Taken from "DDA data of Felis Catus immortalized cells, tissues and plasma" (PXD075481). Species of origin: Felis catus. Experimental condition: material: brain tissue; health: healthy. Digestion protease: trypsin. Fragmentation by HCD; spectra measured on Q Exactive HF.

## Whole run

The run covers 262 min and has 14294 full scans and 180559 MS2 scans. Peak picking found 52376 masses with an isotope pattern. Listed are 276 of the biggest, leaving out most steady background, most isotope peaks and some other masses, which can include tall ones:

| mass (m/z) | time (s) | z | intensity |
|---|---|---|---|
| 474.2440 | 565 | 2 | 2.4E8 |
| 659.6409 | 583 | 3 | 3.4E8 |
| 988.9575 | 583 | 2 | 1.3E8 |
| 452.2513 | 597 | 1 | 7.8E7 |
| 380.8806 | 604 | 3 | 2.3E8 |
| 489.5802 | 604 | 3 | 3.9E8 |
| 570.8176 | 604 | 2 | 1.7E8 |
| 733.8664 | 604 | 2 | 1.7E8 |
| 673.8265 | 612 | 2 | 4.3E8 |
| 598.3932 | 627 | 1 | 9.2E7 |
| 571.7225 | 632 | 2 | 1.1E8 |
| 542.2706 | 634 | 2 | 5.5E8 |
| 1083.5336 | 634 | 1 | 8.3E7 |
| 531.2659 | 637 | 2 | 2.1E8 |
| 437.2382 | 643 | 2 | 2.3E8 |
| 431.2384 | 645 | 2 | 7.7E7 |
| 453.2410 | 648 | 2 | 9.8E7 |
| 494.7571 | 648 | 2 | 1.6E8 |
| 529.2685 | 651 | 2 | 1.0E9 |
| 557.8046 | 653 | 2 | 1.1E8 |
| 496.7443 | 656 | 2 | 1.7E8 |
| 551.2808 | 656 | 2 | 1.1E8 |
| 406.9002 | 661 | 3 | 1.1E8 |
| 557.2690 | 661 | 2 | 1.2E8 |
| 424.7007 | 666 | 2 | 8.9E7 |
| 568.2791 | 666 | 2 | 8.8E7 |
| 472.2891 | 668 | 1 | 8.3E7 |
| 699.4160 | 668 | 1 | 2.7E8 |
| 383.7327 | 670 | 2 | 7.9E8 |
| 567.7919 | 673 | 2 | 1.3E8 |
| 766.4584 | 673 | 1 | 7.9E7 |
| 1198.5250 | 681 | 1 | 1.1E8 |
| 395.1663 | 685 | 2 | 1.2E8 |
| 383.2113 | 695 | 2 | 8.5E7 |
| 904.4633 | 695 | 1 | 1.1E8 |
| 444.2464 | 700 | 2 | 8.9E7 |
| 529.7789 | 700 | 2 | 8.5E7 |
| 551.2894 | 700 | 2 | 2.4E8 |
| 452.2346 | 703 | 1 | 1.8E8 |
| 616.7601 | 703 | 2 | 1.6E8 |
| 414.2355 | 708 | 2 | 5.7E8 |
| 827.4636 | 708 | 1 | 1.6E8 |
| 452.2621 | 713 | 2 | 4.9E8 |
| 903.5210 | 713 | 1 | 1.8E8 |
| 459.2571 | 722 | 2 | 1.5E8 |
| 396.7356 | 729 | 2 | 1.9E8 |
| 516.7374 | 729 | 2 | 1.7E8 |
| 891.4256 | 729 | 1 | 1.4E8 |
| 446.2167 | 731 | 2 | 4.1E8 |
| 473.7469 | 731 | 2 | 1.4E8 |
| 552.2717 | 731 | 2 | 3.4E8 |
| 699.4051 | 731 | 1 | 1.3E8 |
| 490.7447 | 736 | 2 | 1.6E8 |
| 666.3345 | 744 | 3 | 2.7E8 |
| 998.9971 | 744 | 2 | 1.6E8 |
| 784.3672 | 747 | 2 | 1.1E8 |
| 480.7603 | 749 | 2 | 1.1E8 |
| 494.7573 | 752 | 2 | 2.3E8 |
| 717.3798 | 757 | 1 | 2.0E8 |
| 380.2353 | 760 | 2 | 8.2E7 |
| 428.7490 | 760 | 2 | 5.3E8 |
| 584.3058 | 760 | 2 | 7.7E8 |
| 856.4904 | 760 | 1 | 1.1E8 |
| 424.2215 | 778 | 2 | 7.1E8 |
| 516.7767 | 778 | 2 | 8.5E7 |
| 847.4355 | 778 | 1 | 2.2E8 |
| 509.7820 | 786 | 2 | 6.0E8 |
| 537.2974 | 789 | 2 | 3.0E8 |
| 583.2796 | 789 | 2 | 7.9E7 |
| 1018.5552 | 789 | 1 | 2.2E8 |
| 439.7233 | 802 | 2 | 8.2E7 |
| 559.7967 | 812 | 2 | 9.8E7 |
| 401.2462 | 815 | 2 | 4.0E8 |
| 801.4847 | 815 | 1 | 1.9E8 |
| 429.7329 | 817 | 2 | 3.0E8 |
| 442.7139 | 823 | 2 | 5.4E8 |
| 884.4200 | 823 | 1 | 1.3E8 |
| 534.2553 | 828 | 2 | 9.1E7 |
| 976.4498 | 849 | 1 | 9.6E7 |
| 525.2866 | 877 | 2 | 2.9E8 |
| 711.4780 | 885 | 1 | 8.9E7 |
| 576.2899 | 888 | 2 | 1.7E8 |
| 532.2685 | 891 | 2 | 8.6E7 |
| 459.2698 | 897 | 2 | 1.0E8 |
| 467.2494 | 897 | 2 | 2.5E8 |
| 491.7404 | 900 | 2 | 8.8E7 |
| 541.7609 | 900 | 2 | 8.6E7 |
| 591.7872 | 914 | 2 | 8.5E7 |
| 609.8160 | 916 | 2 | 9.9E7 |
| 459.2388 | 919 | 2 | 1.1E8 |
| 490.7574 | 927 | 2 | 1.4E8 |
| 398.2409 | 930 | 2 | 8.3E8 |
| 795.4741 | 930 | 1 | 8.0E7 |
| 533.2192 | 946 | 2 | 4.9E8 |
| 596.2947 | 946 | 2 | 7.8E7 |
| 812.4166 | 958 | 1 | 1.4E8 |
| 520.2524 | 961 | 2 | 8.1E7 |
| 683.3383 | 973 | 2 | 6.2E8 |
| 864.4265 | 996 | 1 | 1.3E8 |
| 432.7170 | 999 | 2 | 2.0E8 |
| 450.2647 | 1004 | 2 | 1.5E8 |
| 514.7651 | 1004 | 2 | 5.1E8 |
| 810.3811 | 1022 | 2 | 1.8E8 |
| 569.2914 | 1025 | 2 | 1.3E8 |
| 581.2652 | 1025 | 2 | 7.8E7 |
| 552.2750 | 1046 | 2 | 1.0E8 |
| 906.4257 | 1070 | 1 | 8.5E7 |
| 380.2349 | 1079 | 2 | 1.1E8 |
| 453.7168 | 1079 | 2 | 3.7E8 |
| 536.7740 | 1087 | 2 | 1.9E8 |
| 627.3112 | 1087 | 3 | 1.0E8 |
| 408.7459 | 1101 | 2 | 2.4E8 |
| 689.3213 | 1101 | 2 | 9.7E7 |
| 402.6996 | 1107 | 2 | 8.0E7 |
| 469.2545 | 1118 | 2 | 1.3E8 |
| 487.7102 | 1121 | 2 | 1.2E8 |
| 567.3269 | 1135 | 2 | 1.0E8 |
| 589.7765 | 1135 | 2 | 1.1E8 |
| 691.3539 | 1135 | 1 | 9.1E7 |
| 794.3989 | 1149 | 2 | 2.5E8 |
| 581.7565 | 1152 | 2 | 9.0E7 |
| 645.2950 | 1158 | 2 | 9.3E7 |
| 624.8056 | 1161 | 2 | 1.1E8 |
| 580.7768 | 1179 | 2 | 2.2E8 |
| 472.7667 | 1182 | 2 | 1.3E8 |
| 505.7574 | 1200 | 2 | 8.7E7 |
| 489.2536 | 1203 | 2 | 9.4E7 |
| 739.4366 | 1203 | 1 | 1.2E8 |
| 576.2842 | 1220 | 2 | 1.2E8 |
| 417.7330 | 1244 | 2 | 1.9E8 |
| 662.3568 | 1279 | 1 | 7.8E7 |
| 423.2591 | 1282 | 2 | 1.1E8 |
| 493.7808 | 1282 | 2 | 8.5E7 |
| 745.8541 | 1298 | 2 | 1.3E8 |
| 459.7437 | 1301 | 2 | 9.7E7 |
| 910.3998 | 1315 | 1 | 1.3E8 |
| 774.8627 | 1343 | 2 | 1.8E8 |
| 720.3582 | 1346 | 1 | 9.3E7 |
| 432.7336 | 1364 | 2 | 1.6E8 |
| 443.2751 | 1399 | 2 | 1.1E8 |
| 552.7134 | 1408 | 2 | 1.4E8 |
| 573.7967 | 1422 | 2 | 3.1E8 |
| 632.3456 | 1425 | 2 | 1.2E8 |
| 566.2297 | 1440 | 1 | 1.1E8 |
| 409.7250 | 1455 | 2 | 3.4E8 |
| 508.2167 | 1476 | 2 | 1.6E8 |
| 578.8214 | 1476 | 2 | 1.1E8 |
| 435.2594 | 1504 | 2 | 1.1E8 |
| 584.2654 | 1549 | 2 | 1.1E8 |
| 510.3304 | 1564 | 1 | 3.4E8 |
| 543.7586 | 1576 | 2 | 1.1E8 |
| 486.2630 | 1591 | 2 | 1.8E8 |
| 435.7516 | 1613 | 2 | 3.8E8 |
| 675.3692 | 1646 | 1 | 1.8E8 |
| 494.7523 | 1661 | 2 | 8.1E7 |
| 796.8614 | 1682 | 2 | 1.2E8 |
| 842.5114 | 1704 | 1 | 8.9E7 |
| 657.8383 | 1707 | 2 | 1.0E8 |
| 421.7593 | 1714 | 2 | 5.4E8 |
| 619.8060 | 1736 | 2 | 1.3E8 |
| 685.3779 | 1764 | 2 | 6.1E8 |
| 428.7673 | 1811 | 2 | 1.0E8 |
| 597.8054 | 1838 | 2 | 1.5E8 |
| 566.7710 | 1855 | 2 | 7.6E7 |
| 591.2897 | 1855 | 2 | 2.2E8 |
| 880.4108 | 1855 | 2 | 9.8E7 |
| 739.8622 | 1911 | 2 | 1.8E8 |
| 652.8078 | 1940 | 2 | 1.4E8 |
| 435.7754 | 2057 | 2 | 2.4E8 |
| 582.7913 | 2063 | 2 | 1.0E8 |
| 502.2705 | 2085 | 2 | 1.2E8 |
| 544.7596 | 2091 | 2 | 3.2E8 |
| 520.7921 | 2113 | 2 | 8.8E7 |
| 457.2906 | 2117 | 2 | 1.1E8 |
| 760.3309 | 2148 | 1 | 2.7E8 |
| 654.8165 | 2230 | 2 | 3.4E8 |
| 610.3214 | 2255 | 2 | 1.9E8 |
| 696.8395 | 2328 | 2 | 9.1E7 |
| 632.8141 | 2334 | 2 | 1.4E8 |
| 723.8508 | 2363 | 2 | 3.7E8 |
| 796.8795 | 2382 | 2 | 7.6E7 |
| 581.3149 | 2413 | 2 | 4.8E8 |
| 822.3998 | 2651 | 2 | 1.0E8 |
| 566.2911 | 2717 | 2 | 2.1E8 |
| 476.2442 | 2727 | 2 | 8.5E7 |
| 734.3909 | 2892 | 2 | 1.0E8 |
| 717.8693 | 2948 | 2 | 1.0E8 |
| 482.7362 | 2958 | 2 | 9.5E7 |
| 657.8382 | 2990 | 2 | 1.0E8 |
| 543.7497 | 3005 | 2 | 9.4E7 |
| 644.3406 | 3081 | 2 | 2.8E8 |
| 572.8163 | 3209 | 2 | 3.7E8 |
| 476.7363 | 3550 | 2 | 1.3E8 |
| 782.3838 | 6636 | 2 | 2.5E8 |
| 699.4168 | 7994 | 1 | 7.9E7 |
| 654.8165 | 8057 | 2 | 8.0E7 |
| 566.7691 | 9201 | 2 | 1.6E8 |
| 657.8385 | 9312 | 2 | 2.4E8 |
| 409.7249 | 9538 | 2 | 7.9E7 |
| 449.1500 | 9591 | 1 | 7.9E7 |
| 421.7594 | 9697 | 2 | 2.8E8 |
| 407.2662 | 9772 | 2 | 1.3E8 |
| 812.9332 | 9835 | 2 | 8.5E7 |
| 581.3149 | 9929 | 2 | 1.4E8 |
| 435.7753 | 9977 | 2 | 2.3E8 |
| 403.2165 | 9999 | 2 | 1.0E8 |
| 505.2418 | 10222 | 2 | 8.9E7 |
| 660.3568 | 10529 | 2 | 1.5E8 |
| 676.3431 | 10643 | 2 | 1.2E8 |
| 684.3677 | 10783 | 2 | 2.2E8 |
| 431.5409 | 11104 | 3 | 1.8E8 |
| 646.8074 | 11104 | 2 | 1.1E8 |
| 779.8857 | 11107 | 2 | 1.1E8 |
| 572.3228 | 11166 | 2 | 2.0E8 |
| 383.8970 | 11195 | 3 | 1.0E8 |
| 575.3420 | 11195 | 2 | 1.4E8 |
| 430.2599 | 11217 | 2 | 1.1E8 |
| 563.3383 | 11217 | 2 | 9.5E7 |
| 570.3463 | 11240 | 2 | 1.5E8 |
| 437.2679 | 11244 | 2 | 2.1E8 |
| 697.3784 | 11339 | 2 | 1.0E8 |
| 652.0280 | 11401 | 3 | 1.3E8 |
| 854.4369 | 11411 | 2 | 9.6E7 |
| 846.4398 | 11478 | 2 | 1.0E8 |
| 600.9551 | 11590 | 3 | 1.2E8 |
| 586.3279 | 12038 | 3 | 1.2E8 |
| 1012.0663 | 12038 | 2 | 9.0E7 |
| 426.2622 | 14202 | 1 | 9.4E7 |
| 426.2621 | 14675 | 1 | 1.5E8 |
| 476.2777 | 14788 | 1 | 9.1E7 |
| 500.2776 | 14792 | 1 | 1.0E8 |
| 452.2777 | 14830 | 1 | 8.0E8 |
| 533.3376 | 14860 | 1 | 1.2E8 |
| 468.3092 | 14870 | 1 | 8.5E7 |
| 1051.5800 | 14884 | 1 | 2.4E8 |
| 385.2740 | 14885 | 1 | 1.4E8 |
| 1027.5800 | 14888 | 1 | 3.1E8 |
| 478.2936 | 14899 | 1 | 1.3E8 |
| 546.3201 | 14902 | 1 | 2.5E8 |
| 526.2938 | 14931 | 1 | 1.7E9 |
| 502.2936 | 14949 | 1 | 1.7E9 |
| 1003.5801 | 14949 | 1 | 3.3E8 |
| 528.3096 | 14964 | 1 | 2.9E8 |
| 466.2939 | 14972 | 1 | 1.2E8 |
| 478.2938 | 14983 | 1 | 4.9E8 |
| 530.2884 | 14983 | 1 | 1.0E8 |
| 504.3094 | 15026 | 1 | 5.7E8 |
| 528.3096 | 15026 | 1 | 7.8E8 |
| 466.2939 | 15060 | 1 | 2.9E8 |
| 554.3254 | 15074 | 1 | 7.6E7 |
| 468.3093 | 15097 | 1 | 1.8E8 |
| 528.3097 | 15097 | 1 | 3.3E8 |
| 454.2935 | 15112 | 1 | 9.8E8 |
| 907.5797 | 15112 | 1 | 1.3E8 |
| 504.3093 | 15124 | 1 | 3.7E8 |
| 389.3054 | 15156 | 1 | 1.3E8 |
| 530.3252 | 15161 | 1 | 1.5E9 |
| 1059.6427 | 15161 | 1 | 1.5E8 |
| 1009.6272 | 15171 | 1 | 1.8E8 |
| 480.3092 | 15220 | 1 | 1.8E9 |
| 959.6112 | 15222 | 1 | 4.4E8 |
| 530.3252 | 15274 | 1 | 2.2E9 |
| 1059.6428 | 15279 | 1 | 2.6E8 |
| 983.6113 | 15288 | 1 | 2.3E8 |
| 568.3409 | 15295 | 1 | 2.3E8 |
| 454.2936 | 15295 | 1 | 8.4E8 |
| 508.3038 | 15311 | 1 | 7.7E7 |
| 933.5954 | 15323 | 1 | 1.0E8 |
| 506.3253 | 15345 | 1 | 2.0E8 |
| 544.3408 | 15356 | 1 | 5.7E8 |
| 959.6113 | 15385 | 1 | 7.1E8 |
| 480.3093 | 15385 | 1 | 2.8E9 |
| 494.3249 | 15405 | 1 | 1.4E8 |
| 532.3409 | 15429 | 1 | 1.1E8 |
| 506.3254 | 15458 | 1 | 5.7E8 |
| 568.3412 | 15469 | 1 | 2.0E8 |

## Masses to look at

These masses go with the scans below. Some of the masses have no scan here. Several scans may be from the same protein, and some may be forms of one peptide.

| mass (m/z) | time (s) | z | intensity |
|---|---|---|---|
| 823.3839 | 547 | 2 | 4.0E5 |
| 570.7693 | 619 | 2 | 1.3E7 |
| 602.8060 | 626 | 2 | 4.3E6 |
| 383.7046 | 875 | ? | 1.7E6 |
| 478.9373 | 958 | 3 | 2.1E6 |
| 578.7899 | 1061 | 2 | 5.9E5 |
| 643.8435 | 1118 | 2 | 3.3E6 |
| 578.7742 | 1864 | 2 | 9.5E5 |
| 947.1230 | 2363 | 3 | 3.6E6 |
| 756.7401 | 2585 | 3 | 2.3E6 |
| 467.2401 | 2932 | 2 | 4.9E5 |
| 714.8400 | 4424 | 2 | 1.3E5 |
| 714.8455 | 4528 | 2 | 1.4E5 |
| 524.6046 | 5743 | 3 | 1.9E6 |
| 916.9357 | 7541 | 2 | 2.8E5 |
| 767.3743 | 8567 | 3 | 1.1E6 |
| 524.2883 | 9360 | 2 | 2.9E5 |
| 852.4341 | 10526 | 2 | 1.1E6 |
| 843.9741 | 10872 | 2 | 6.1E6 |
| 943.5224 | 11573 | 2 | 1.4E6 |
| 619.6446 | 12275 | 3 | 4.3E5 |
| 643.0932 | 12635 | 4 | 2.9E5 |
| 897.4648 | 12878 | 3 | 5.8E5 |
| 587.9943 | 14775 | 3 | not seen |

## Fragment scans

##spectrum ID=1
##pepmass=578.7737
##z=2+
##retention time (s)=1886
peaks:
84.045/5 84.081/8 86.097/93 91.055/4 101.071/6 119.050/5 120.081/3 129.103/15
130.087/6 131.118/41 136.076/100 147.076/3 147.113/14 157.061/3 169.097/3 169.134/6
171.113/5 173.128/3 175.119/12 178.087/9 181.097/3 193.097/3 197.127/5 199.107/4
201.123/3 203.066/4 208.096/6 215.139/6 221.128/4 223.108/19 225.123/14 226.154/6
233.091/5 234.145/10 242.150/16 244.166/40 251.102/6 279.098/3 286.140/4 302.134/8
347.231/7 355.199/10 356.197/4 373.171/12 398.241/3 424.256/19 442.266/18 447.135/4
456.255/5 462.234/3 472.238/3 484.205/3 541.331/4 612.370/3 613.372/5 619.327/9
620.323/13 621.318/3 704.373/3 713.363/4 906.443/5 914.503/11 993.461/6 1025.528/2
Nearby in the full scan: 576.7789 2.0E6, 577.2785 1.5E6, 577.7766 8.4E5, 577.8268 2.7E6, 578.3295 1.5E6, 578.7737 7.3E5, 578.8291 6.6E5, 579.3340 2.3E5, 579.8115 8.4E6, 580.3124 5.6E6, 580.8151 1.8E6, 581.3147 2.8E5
Peak identities: 84.045 imm E-H2O, 84.081 imm K-NH3, 86.097 imm L/I, 129.103 y1-H2O, 130.087 y1-NH3, 136.076 imm Y, 147.113 y1, 173.128 internal LS-CO, 201.123 internal LS, 203.066 internal SD, 223.108 a2, 233.091 b2-H2O, 234.145 y2, 251.102 b2, 347.231 y3, 447.135 internal SDED, 704.373 y6, 906.443 y8, 993.461 y9
Proposed peptides:
1. YSSDEDLLSK (0.99)

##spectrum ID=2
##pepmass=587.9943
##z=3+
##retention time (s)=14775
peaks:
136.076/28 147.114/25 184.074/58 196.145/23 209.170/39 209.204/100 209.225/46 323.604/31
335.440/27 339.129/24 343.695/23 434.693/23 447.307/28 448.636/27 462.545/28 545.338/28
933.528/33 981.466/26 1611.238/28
Peak identities: no assignments
Proposed peptides: none found

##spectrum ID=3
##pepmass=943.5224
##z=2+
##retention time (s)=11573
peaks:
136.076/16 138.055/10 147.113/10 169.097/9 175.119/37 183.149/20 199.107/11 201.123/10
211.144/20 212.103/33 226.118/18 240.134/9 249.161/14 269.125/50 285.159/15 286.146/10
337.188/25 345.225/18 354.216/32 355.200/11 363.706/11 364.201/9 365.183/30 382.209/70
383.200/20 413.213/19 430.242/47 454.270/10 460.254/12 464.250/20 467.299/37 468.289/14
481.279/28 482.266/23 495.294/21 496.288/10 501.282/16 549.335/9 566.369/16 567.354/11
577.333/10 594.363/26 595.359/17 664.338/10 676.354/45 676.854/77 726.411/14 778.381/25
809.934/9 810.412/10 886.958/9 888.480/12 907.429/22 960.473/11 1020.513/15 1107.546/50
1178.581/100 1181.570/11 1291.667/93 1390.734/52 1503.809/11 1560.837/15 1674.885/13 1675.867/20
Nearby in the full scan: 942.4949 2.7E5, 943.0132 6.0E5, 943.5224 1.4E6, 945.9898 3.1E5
Peak identities: no assignments
Proposed peptides: not identified
A peptide near this m/z would explain some peaks: LPNGLVIASLENYAPASR (2+, m/z 943.00): 175.119 y1, 211.144 b2, 382.209 b4, 430.242 y4, 495.294 b5, 501.282 y5, 594.363 b6, 664.338 y6, 778.381 y7, 907.429 y8, 1020.513 y9, 1107.546 y10, 1178.581 y11, 1291.667 y12, 1390.734 y13, 1503.809 y14, 1560.837 y15, 1674.885 y16

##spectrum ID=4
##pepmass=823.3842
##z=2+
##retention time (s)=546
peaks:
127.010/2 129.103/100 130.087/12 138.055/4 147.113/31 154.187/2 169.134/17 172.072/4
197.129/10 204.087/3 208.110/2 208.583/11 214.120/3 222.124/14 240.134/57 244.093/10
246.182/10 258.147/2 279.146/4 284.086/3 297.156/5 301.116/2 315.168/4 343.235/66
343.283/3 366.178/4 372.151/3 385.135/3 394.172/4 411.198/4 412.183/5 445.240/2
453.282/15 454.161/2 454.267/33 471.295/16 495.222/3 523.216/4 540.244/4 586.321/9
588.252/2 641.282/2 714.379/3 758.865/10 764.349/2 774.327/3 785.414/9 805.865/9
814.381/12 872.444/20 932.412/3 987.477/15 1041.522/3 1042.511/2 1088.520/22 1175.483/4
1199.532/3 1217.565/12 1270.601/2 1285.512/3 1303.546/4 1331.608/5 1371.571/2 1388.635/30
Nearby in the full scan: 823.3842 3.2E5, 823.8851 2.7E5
Peak identities: 129.103 y1-H2O, 130.087 y1-NH3, 147.113 y1, 169.134 internal PV-CO, 172.072 internal GN, 197.129 internal PV, 240.134 b2-H2O, 244.093 internal NE, 246.182 y2, 258.147 b2, 297.156 b3-H2O, 301.116 internal GNE, 315.168 b3, 343.235 y3, 372.151 internal QDQ, 411.198 b4-H2O, 412.183 b4-NH3, 453.282 y4-H2O, 454.267 y4-NH3, 471.295 y4, 540.244 b5-H2O, 586.321 y5, 588.252 b11²⁺, 641.282 b6-H2O, 714.379 y6, 758.865 y14²⁺, 774.327 b7, 785.414 y7, 814.381 p-H2O²⁺, 872.444 y8, 932.412 b9, 987.477 y9, 1088.520 y10, 1175.483 b11, 1217.565 y11, 1303.546 b12, 1331.608 y12, 1388.635 y13
Proposed peptides:
1. EKGNETDSAQDQPVK (0.99)

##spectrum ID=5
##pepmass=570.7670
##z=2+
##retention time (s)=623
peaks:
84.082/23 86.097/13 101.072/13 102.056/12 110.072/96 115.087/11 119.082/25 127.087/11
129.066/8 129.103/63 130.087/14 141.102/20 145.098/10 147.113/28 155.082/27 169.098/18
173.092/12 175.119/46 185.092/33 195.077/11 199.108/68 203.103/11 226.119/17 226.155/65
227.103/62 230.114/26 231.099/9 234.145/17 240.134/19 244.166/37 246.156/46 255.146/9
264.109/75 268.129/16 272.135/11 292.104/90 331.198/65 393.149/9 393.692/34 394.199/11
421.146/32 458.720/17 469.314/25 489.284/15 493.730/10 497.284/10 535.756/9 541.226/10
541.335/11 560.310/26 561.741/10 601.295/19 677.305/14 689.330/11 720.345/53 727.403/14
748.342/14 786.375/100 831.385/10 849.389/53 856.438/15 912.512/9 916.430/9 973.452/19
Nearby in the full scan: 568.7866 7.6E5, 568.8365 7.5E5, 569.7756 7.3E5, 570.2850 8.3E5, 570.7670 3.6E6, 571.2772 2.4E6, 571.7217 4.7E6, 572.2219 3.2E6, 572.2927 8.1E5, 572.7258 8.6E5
Peak identities: 101.072 a2, 102.056 imm E, 129.066 b2, 175.119 y1, 226.119 b3, 246.156 y2, 393.692 y7²⁺, 689.330 y6, 786.375 y7
Proposed peptides:
1. GAPEPEAQDAR (0.99)

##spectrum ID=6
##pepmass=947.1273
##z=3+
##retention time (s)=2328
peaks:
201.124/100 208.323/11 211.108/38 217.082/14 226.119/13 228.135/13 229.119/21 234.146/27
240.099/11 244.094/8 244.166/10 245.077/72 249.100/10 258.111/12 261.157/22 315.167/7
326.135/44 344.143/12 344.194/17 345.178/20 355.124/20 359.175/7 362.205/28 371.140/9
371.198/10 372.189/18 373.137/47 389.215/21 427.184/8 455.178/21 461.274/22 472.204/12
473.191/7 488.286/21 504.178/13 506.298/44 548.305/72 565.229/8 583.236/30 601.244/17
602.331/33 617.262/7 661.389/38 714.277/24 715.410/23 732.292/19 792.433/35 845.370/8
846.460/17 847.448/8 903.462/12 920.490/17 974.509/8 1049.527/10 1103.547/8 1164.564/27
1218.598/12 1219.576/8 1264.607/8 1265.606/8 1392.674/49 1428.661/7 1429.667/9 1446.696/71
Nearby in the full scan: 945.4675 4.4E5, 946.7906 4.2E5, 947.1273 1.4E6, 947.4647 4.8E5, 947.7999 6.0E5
Peak identities: no assignments
Proposed peptides: unidentified

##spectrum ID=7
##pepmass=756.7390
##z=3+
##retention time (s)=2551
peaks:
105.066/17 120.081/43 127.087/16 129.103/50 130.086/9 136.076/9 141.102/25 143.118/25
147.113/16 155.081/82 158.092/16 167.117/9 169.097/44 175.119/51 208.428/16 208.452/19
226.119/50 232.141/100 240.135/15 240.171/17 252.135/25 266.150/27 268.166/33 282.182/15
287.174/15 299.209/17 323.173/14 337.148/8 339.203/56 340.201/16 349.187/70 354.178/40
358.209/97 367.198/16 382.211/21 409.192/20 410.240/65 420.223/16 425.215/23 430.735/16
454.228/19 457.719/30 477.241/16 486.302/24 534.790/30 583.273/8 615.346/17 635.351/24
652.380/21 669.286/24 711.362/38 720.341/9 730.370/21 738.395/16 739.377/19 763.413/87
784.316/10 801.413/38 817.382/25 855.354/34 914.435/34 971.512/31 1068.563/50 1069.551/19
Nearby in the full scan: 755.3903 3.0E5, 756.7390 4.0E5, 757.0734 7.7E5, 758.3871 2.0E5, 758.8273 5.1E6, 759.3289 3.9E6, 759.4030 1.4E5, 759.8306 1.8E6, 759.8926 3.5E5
Peak identities: 129.103 y1-H2O, 130.086 y1-NH3, 141.102 a2, 147.113 y1, 169.097 b2, 226.119 internal APG, 266.150 internal PPA, 268.166 internal PGI, 282.182 b3, 323.173 internal QPP, 339.203 internal PLQ, 340.201 y4-H2O, 354.178 internal QPQ, 358.209 y4, 367.198 internal PPAT, 410.240 b4, 454.228 internal PGIAD, 486.302 y5, 534.790 y11²⁺, 583.273 internal PGIADE, 615.346 y6, 635.351 b6, 730.370 y7, 763.413 b7, 801.413 y8, 971.512 y10, 1068.563 y11
Proposed peptides:
1. APLQPQQPPATAPGIADEKPGGK (0.99)

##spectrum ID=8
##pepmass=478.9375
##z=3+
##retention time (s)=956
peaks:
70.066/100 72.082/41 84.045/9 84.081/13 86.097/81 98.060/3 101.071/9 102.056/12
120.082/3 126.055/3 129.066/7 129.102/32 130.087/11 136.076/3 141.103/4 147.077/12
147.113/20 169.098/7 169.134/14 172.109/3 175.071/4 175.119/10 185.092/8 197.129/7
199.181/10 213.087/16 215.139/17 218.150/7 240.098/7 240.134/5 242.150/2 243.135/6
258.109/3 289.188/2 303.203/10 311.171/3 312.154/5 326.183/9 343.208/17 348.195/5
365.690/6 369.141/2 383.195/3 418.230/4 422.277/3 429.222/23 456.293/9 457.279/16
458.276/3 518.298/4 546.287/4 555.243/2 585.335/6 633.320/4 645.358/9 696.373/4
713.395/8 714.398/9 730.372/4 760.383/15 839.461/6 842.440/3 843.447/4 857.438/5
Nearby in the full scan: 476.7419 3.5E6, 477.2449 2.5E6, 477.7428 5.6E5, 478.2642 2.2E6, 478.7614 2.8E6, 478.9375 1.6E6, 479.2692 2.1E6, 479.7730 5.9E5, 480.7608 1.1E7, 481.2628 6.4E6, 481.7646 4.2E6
Peak identities: 70.066 imm P, 72.082 imm V, 84.081 imm K-NH3, 129.102 y1-H2O, 130.087 y1-NH3, 147.077 a2, 147.113 y1, 175.071 b2, 218.150 y2, 240.134 internal PAA, 289.188 y3, 311.171 internal PAAA, 383.195 internal PAVD, 422.277 internal PPVK, 457.279 y5, 839.461 y9
Proposed peptides:
1. SSPPVKPAVDPAAAK (0.90)
Probable co-eluting peptide: VPDVQDGVK (2+, m/z 478.76): 197.129 b2, 303.203 y3, 312.154 b3, 418.230 y4, 546.287 y5, 645.358 y6, 760.383 y7, 857.438 y8

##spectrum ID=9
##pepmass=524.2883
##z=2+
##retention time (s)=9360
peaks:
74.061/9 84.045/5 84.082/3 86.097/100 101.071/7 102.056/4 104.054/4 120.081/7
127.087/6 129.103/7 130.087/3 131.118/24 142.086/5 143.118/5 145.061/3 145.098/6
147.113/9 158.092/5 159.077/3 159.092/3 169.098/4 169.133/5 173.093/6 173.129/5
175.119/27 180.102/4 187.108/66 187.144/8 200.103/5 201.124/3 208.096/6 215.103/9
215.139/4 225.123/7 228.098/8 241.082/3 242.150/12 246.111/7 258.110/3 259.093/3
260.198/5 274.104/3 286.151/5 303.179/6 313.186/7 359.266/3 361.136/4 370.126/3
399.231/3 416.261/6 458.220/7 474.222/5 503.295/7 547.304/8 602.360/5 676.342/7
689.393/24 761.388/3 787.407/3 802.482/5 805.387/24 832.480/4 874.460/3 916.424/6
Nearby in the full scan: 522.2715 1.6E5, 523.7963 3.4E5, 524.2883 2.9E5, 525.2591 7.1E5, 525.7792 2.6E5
Peak identities: 74.061 imm T, 86.097 imm L/I, 145.061 b2, 158.092 y1-NH3, 175.119 y1, 228.098 b3-H2O, 246.111 b3, 503.295 y4, 602.360 y5, 689.393 y6, 802.482 y7
Proposed peptides:
1. SGTISVNTLR (0.99)
Probable co-eluting peptide: LQEEMLQR (2+, m/z 523.77): 242.150 b2, 303.179 y2, 416.261 y3, 547.304 y4, 676.342 y5, 805.387 y6

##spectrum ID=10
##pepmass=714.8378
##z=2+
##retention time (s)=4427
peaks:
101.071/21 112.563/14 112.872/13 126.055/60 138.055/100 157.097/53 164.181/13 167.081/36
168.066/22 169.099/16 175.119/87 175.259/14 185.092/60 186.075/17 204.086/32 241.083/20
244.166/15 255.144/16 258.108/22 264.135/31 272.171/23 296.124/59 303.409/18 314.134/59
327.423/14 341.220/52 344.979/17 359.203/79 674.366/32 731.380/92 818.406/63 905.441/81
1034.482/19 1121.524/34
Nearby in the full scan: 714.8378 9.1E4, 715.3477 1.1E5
Peak identities: 101.071 imm Q, 157.097 internal PS-CO, 167.081 internal PS-H2O, 175.119 y1, 185.092 internal PS, 255.144 y2-NH3, 272.171 y2, 296.124 internal PSE-H2O, 314.134 internal PSE, 359.203 y3, 674.366 y6, 731.380 y7, 818.406 y8, 905.441 y9, 1034.482 y10, 1121.524 y11
Proposed peptides:
1. [Gln->pyro-Glu]-QVPSESSGPAFSPR (0.99)

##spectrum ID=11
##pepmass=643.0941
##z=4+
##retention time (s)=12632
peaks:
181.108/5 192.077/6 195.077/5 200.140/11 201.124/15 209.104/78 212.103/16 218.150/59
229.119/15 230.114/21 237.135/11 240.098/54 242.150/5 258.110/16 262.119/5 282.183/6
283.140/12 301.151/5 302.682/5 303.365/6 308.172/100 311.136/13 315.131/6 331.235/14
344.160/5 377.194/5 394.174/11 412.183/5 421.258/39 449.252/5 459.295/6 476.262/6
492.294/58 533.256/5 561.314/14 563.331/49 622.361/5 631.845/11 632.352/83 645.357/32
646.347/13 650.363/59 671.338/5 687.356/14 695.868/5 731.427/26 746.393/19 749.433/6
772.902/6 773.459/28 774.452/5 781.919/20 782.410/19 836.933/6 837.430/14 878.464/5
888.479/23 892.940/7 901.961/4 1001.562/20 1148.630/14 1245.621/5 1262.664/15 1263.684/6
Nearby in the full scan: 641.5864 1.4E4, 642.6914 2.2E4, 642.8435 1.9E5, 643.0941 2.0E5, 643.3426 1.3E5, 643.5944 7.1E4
Peak identities: 181.108 a2, 200.140 y2-H2O, 201.124 y2-NH3, 209.104 b2, 212.103 internal TQ-H2O, 218.150 y2, 229.119 internal VE, 230.114 internal TQ, 237.135 internal HV, 240.098 internal EQ-H2O, 242.150 internal QI, 258.110 internal EQ, 262.119 internal NF, 283.140 internal QAT-H2O, 301.151 internal QAT, 308.172 b3, 315.131 internal GEQ, 331.235 y3, 421.258 b4, 459.295 y4, 492.294 b5, 563.331 b6, 631.845 y11²⁺, 632.352 b7-H2O, 645.357 y6, 650.363 b7, 687.356 y12-NH3²⁺, 695.868 y12²⁺, 731.427 b8-H2O, 746.393 y13²⁺, 749.433 b8, 772.902 y14-H2O²⁺, 773.459 y7, 781.919 y14²⁺, 836.933 y15-H2O²⁺, 837.430 y15-NH3²⁺, 878.464 b9, 888.479 y8, 901.961 y16-NH3²⁺, 1001.562 y9, 1148.630 y10, 1262.664 y11
Proposed peptides:
1. AHVLAASVEQATQNFLDKGEQIAK with an M+1 precursor (0.95)

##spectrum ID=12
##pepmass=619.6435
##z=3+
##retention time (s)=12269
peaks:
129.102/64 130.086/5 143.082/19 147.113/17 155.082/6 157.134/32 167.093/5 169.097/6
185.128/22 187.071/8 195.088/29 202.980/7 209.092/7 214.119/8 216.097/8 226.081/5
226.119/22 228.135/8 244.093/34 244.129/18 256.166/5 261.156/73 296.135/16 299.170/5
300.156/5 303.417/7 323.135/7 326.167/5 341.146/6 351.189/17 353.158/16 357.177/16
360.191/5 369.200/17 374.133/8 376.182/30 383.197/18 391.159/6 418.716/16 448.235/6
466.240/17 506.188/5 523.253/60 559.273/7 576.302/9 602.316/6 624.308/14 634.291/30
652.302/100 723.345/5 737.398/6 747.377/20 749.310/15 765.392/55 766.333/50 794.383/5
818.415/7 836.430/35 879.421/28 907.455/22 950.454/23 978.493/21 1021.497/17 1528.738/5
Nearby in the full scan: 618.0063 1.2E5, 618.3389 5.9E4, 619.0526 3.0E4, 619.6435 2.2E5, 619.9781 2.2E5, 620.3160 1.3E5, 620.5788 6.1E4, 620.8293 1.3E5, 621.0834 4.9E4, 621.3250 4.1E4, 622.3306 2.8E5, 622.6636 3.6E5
Peak identities: 167.093 a2, 195.088 b2, 228.135 internal GIG, 256.166 internal LAA, 296.135 b3, 300.156 internal IGE, 353.158 b4, 357.177 internal LNE, 383.197 b8²⁺, 391.159 internal NEF, 418.716 b9²⁺, 448.235 b5-H2O, 466.240 b5, 506.188 internal NEFD, 523.253 b6, 624.308 a7, 634.291 b7-H2O, 652.302 b7, 737.398 a8, 747.377 b8-H2O, 765.392 b8, 818.415 b9-H2O, 836.430 b9, 907.455 b10
Proposed peptides:
1. GHTGIGELAAVLNEFDDP with an M+2 precursor (0.90)
2. GHTGIGELAAVLN[Deamidated]EFDDP with an M+1 precursor (0.05)
Either deamidation, or the instrument picked a heavier isotope.

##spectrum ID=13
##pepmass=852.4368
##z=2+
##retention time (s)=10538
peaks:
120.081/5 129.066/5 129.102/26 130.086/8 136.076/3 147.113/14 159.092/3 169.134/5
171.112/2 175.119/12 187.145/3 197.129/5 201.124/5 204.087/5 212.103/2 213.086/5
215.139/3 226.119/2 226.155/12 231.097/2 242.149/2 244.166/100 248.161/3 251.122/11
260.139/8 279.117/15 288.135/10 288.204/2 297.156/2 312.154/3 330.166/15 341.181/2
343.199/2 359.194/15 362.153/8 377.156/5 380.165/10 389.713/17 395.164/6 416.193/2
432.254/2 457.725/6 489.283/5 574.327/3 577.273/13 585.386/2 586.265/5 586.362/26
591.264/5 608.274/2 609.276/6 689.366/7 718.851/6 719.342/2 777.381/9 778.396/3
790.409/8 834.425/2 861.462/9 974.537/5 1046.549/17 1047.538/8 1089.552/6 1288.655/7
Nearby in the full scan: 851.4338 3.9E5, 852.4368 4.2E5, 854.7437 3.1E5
Peak identities: 120.081 imm F, 159.092 imm W, 175.119 y1, 260.139 a2, 288.135 b2, 416.193 b3, 689.366 y6, 790.409 y7, 861.462 y8, 974.537 y9, 1089.552 y10, 1288.655 y12
Proposed peptides:
1. TWQAQDLATPQAFAR (0.99)

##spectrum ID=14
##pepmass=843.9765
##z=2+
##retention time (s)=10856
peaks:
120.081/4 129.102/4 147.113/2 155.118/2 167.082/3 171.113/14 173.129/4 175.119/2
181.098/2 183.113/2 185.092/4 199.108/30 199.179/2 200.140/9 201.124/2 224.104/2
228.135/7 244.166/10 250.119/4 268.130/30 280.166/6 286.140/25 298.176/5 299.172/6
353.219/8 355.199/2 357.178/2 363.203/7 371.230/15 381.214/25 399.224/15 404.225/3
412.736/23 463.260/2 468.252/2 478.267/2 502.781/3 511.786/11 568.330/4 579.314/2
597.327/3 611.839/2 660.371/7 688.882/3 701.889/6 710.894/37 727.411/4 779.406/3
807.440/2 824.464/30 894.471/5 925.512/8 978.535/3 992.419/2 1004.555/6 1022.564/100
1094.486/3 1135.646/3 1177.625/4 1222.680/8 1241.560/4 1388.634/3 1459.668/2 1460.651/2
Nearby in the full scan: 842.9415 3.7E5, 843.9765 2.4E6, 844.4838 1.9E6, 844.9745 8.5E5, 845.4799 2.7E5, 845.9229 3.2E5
Peak identities: no assignments
Proposed peptides: none found

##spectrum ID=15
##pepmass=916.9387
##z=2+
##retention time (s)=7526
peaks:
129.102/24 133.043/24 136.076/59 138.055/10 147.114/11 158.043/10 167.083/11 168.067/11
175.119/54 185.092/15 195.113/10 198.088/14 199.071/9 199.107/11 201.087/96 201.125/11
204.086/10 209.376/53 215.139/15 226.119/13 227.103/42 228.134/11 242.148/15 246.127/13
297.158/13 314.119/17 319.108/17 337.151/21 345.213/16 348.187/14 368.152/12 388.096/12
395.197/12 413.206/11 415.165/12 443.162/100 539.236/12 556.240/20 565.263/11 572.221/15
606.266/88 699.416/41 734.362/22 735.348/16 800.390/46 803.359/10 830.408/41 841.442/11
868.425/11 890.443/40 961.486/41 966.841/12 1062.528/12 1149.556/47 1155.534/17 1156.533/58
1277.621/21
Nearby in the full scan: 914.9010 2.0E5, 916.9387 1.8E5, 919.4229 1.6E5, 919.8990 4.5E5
Peak identities: 133.043 imm C(cam), 175.119 y1, 228.134 internal AGV, 314.119 b3, 415.165 a4, 443.162 b4, 556.240 b5, 606.266 y5, 734.362 y6, 890.443 y8, 961.486 y9, 1062.528 y10, 1149.556 y11, 1277.621 y12
Proposed peptides:
1. [Gln->pyro-Glu]-QMAEIQSTAGVKPSC[Carbamidomethyl]SR (0.99)

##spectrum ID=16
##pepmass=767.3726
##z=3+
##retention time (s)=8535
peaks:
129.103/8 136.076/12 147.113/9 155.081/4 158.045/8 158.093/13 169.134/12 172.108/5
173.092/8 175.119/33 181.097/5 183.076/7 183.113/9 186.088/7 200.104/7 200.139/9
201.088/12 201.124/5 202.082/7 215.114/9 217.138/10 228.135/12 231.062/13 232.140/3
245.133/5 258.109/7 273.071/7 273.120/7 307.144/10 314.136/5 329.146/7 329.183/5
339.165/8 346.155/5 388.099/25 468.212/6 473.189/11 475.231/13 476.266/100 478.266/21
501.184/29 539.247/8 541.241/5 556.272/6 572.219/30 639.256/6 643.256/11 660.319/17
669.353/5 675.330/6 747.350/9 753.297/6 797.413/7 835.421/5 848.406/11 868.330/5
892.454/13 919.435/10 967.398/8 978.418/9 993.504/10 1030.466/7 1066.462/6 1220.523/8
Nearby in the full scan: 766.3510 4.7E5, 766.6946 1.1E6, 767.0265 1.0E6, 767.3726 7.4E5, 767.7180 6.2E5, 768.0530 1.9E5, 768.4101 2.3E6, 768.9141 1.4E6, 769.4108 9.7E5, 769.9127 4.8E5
Peak identities: 129.103 y1-H2O, 147.113 y1, 200.139 a2, 201.124 y2-NH3, 228.135 b2, 329.183 y3-H2O, 339.165 b3-NH3, 468.212 b4-NH3, 539.247 b5-NH3, 556.272 b5, 660.319 y6, 669.353 b6, 747.350 y7, 797.413 b8, 848.406 y8, 919.435 y9, 1030.466 y10-NH3
Proposed peptides:
1. QVQEAIAGISNAAQATSPTDEAK (0.90)

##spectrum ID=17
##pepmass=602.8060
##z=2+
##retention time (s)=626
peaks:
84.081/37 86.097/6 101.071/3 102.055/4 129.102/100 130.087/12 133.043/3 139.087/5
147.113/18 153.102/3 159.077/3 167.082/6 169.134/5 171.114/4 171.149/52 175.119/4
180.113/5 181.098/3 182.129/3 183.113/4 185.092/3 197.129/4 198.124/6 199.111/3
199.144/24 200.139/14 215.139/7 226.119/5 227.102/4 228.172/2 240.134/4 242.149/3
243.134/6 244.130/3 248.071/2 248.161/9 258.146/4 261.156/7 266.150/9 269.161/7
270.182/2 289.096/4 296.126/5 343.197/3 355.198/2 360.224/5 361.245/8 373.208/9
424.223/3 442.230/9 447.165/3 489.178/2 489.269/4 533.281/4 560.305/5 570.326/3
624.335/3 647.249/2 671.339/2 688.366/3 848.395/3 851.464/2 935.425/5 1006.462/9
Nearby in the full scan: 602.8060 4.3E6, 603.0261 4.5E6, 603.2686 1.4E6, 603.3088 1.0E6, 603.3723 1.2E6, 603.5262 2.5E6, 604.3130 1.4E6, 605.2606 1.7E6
Peak identities: 84.081 imm K-NH3, 101.071 imm Q, 102.055 imm E, 129.102 y1-H2O, 130.087 y1-NH3, 133.043 imm C(cam), 147.113 y1, 171.149 a2, 199.144 b2, 240.134 internal VAS-H2O, 244.130 y2-NH3, 258.146 internal VAS, 261.156 y2, 270.182 b3, 343.197 y3-NH3, 360.224 y3, 447.165 internal ASC[Carbamidomethyl]Q, 489.178 internal C[Carbamidomethyl]QAE, 489.269 y4, 560.305 y5, 671.339 y6-NH3, 688.366 y6, 848.395 y7, 935.425 y8, 1006.462 y9
Proposed peptides:
1. VVASC[Carbamidomethyl]QAEVNK (0.99)

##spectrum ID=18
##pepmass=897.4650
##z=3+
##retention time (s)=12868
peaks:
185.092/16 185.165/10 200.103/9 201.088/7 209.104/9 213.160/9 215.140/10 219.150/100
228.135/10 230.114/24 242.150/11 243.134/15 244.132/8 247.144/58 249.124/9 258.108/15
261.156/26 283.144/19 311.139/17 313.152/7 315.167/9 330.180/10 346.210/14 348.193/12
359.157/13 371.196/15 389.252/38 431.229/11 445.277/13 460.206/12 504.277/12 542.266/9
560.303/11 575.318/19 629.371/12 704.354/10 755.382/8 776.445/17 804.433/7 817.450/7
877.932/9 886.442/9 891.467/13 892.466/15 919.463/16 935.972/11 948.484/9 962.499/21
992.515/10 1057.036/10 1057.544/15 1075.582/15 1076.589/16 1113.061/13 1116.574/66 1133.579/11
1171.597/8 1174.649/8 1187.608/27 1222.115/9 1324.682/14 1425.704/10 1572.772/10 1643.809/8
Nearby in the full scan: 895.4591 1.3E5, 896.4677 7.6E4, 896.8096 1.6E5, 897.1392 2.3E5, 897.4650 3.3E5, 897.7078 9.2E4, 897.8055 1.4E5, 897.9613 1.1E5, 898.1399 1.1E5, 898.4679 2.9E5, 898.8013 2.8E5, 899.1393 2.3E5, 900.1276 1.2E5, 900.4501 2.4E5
Peak identities: 185.165 internal LV-CO, 200.103 internal QA, 201.088 internal EA, 209.104 internal HA, 213.160 internal LV, 215.140 internal EL-CO, 219.150 a2, 228.135 internal VQ, 230.114 internal TQ, 243.134 internal EL, 244.132 y3-NH3, 247.144 b2, 249.124 internal FT, 258.108 internal QE, 261.156 y3, 315.167 internal ADK, 330.180 b3-H2O, 348.193 b3, 359.157 internal TQE, 389.252 y4, 431.229 b4-H2O, 460.206 internal TTQE, 504.277 y5, 542.266 internal PAMLE, 575.318 y6, 704.354 y7, 817.450 y8, 877.932 y17-NH3²⁺, 886.442 y17²⁺, 891.467 p-NH3³⁺, 935.972 y18²⁺, 948.484 y9, 992.515 y19²⁺, 1057.036 y20²⁺, 1057.544 y20²⁺+i, 1116.574 y11, 1171.597 y22²⁺, 1187.608 y12, 1222.115 y23²⁺, 1324.682 y13, 1425.704 y14, 1572.772 y15, 1643.809 y16
Proposed peptides:
1. VFTTQELVQAFTHAPAMLEADKGGK with an M+1 precursor (0.99)

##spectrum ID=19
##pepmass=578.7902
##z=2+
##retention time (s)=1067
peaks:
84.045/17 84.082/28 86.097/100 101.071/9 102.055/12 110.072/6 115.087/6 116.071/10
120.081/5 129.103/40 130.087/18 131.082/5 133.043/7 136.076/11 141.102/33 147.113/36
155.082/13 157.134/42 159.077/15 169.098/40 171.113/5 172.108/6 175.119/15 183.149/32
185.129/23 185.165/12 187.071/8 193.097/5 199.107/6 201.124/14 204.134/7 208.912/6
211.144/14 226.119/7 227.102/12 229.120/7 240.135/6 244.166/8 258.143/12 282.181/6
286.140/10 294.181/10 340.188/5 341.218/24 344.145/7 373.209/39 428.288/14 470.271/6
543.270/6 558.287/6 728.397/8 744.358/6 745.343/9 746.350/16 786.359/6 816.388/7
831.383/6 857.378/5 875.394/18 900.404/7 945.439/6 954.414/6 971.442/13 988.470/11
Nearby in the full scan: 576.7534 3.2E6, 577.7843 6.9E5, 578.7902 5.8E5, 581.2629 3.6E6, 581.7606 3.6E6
Peak identities: 84.045 imm E-H2O, 84.082 imm K-NH3, 86.097 imm L/I, 101.071 imm Q, 102.055 imm E, 129.103 y1-H2O, 130.087 y1-NH3, 141.102 a2, 147.113 y1, 169.098 b2, 258.143 y2-H2O, 282.181 b3, 340.188 internal PIE, 373.209 y3, 543.270 y10²⁺, 558.287 y5, 746.350 y7, 857.378 y8-H2O, 875.394 y8, 971.442 y9-NH3, 988.470 y9
Proposed peptides:
1. APIEGMGQPEK (0.99)

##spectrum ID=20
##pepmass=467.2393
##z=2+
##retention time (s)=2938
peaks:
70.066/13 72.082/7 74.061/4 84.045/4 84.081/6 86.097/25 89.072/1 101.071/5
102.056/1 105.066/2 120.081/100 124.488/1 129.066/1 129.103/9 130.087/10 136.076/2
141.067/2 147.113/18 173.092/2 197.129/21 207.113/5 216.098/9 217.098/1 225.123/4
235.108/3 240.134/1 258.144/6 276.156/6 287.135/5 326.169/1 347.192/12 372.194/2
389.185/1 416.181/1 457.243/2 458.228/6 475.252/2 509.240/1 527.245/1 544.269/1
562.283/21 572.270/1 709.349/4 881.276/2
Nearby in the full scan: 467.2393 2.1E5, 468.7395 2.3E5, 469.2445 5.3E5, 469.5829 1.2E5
Peak identities: 84.045 a1, 84.081 imm K-NH3, 86.097 imm L/I, 101.071 imm Q, 102.056 imm E, 120.081 imm F, 129.103 y1-H2O, 130.087 y1-NH3, 147.113 y1, 197.129 a2, 207.113 b2-H2O, 216.098 internal SQ, 217.098 internal FS-H2O, 225.123 b2, 235.108 internal FS, 258.144 y2-H2O, 276.156 y2, 287.135 internal SQA, 347.192 y3, 372.194 b3, 416.181 internal SQAE, 457.243 y4-H2O, 458.228 p-H2O²⁺, 475.252 y4, 544.269 y5-H2O, 562.283 y5, 709.349 y6
Proposed peptides:
1. [Gln->pyro-Glu]-QLFSQAEK (0.99)

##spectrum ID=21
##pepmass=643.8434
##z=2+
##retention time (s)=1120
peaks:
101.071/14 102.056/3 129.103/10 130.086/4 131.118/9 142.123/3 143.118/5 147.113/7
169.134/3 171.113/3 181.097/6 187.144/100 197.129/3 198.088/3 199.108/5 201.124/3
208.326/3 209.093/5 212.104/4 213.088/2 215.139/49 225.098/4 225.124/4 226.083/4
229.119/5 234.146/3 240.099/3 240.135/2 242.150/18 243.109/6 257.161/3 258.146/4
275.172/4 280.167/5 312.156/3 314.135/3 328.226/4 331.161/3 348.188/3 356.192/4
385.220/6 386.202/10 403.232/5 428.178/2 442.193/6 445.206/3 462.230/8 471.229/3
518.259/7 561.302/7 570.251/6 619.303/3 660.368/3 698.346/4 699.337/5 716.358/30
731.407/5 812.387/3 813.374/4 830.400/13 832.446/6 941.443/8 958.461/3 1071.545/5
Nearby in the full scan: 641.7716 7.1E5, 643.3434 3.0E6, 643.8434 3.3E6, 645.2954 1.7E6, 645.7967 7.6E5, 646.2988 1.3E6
Peak identities: 102.056 a1, 129.103 y1-H2O, 130.086 y1-NH3, 147.113 y1, 199.108 a2, 209.093 b2-H2O, 234.146 y2, 331.161 y3-NH3, 348.188 y3, 445.206 y4-NH3, 462.230 y4, 561.302 y5, 660.368 y6, 731.407 y7, 832.446 y8
Proposed peptides:
1. EPVETAVVNNSK (0.90)
Probable co-eluting peptide: TIIQNPTDQQK (2+, m/z 643.34): 215.139 b2, 275.172 y2, 328.226 b3, 403.232 y3, 518.259 y4, 619.303 y5, 716.358 y6, 830.400 y7, 958.461 y8, 1071.545 y9

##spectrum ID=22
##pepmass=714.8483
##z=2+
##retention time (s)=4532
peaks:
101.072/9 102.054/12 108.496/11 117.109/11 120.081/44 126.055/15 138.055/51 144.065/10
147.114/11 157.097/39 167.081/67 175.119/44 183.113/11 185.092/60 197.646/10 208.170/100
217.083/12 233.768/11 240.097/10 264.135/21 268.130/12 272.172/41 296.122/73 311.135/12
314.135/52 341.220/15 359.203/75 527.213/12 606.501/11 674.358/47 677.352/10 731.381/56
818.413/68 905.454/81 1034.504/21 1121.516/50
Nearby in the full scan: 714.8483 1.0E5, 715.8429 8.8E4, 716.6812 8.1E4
The same precursor as scan 10, but 2 min later. Recurring here: that scan's y2, y3, y6, y7, y8, y9, y10 and y11.
Peak identities: 101.072 imm Q, 102.054 imm E, 120.081 imm F, 157.097 internal PS-CO, 167.081 internal PS-H2O, 175.119 y1, 183.113 a2, 185.092 internal PS, 217.083 internal SE, 272.172 y2, 296.122 internal PSE-H2O, 314.135 internal PSE, 359.203 y3, 674.358 y6, 731.381 y7, 818.413 y8, 905.454 y9, 1034.504 y10, 1121.516 y11
Proposed peptides:
1. [Gln->pyro-Glu]-QVPSESSGPAFSPR (0.99)

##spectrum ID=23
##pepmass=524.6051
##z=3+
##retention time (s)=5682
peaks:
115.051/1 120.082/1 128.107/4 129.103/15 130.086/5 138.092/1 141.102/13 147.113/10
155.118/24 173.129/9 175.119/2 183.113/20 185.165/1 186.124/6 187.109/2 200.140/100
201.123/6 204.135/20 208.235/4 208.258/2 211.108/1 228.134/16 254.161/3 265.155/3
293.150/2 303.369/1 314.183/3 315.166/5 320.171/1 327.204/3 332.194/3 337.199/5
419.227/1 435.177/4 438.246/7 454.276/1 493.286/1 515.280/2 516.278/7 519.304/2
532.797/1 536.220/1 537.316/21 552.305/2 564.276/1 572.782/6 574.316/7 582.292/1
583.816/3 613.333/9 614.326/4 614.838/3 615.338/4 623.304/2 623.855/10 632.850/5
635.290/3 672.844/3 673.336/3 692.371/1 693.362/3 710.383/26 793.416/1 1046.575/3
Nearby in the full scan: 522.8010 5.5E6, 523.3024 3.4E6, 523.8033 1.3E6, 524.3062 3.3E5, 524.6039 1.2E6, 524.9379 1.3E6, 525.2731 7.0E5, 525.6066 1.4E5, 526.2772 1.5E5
Peak identities: no assignments
Proposed peptides: unidentified

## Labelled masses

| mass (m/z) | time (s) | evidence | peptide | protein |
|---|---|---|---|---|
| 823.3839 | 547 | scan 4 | EKGNETDSAQDQPVK | NMT1 |
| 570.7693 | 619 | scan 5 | GAPEPEAQDAR | SIRT5 |
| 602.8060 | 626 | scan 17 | VVASC[Carbamidomethyl]QAEVNK | ABRAXAS2 |
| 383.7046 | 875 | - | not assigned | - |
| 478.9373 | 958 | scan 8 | SSPPVKPAVDPAAAK | CIAPIN1 |
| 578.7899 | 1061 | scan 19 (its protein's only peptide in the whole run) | APIEGMGQPEK | SPRYD4 (rests on one peptide) |
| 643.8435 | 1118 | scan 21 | EPVETAVVNNSK | CIAPIN1 |
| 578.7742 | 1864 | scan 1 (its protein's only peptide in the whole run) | YSSDEDLLSK | AIF1 (rests on one peptide) |
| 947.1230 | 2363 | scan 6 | not assigned | - |
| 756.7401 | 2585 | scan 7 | APLQPQQPPATAPGIADEKPGGK | PSMD2 |
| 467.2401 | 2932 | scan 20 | [Gln->pyro-Glu]-QLFSQAEK | LZTFL1 |
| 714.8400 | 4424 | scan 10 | [Gln->pyro-Glu]-QVPSESSGPAFSPR | ABRAXAS2 |
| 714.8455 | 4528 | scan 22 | [Gln->pyro-Glu]-QVPSESSGPAFSPR | ABRAXAS2 |
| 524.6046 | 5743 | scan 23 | not assigned | - |
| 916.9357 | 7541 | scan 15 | [Gln->pyro-Glu]-QMAEIQSTAGVKPSC[Carbamidomethyl]SR | NRXN1 |
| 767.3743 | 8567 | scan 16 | QVQEAIAGISNAAQATSPTDEAK | SUPT3H |
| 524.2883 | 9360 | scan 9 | SGTISVNTLR | NRXN1 |
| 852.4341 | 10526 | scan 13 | TWQAQDLATPQAFAR | SIRT5 |
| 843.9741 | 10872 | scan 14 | not assigned | - |
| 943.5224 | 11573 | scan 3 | not assigned | - |
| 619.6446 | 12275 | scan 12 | GHTGIGELAAVLNEFDDP with an M+2 precursor | a variant or close relative of SUPT3H |
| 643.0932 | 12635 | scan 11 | AHVLAASVEQATQNFLDKGEQIAK with an M+1 precursor | SUPT3H |
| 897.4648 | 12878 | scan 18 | VFTTQELVQAFTHAPAMLEADKGGK with an M+1 precursor | AHSA1 |
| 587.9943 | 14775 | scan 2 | not assigned | - |

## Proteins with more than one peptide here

- Scans 5 and 13: 2 peptides of NAD-dependent protein deacylase sirtuin-5, mitochondrial (SIRT5, A0ABI7Y312). These scans cover residues 79-93 and 188-198 of its 310 residues.
- Scans 8 and 21: 2 peptides of Anamorsin (CIAPIN1, A0ABI7VW82). These scans cover residues 116-127 and 201-215 of its 331 residues.
- Scans 9 and 15: 2 peptides of Neurexin-1 (NRXN1, A0ABI7XL70). These scans cover residues 318-327 and 390-406 of its 869 residues.
- Scans 10, 17 and 22: 2 peptides of MPN domain-containing protein (ABRAXAS2, A0ABI7WNM6). These scans cover residues 258-268 and 294-307 of its 440 residues.
- Scans 11, 12 and 16: 3 peptides of Catenin alpha-2 (SUPT3H, A0ABI7VZ15) or of its close relatives.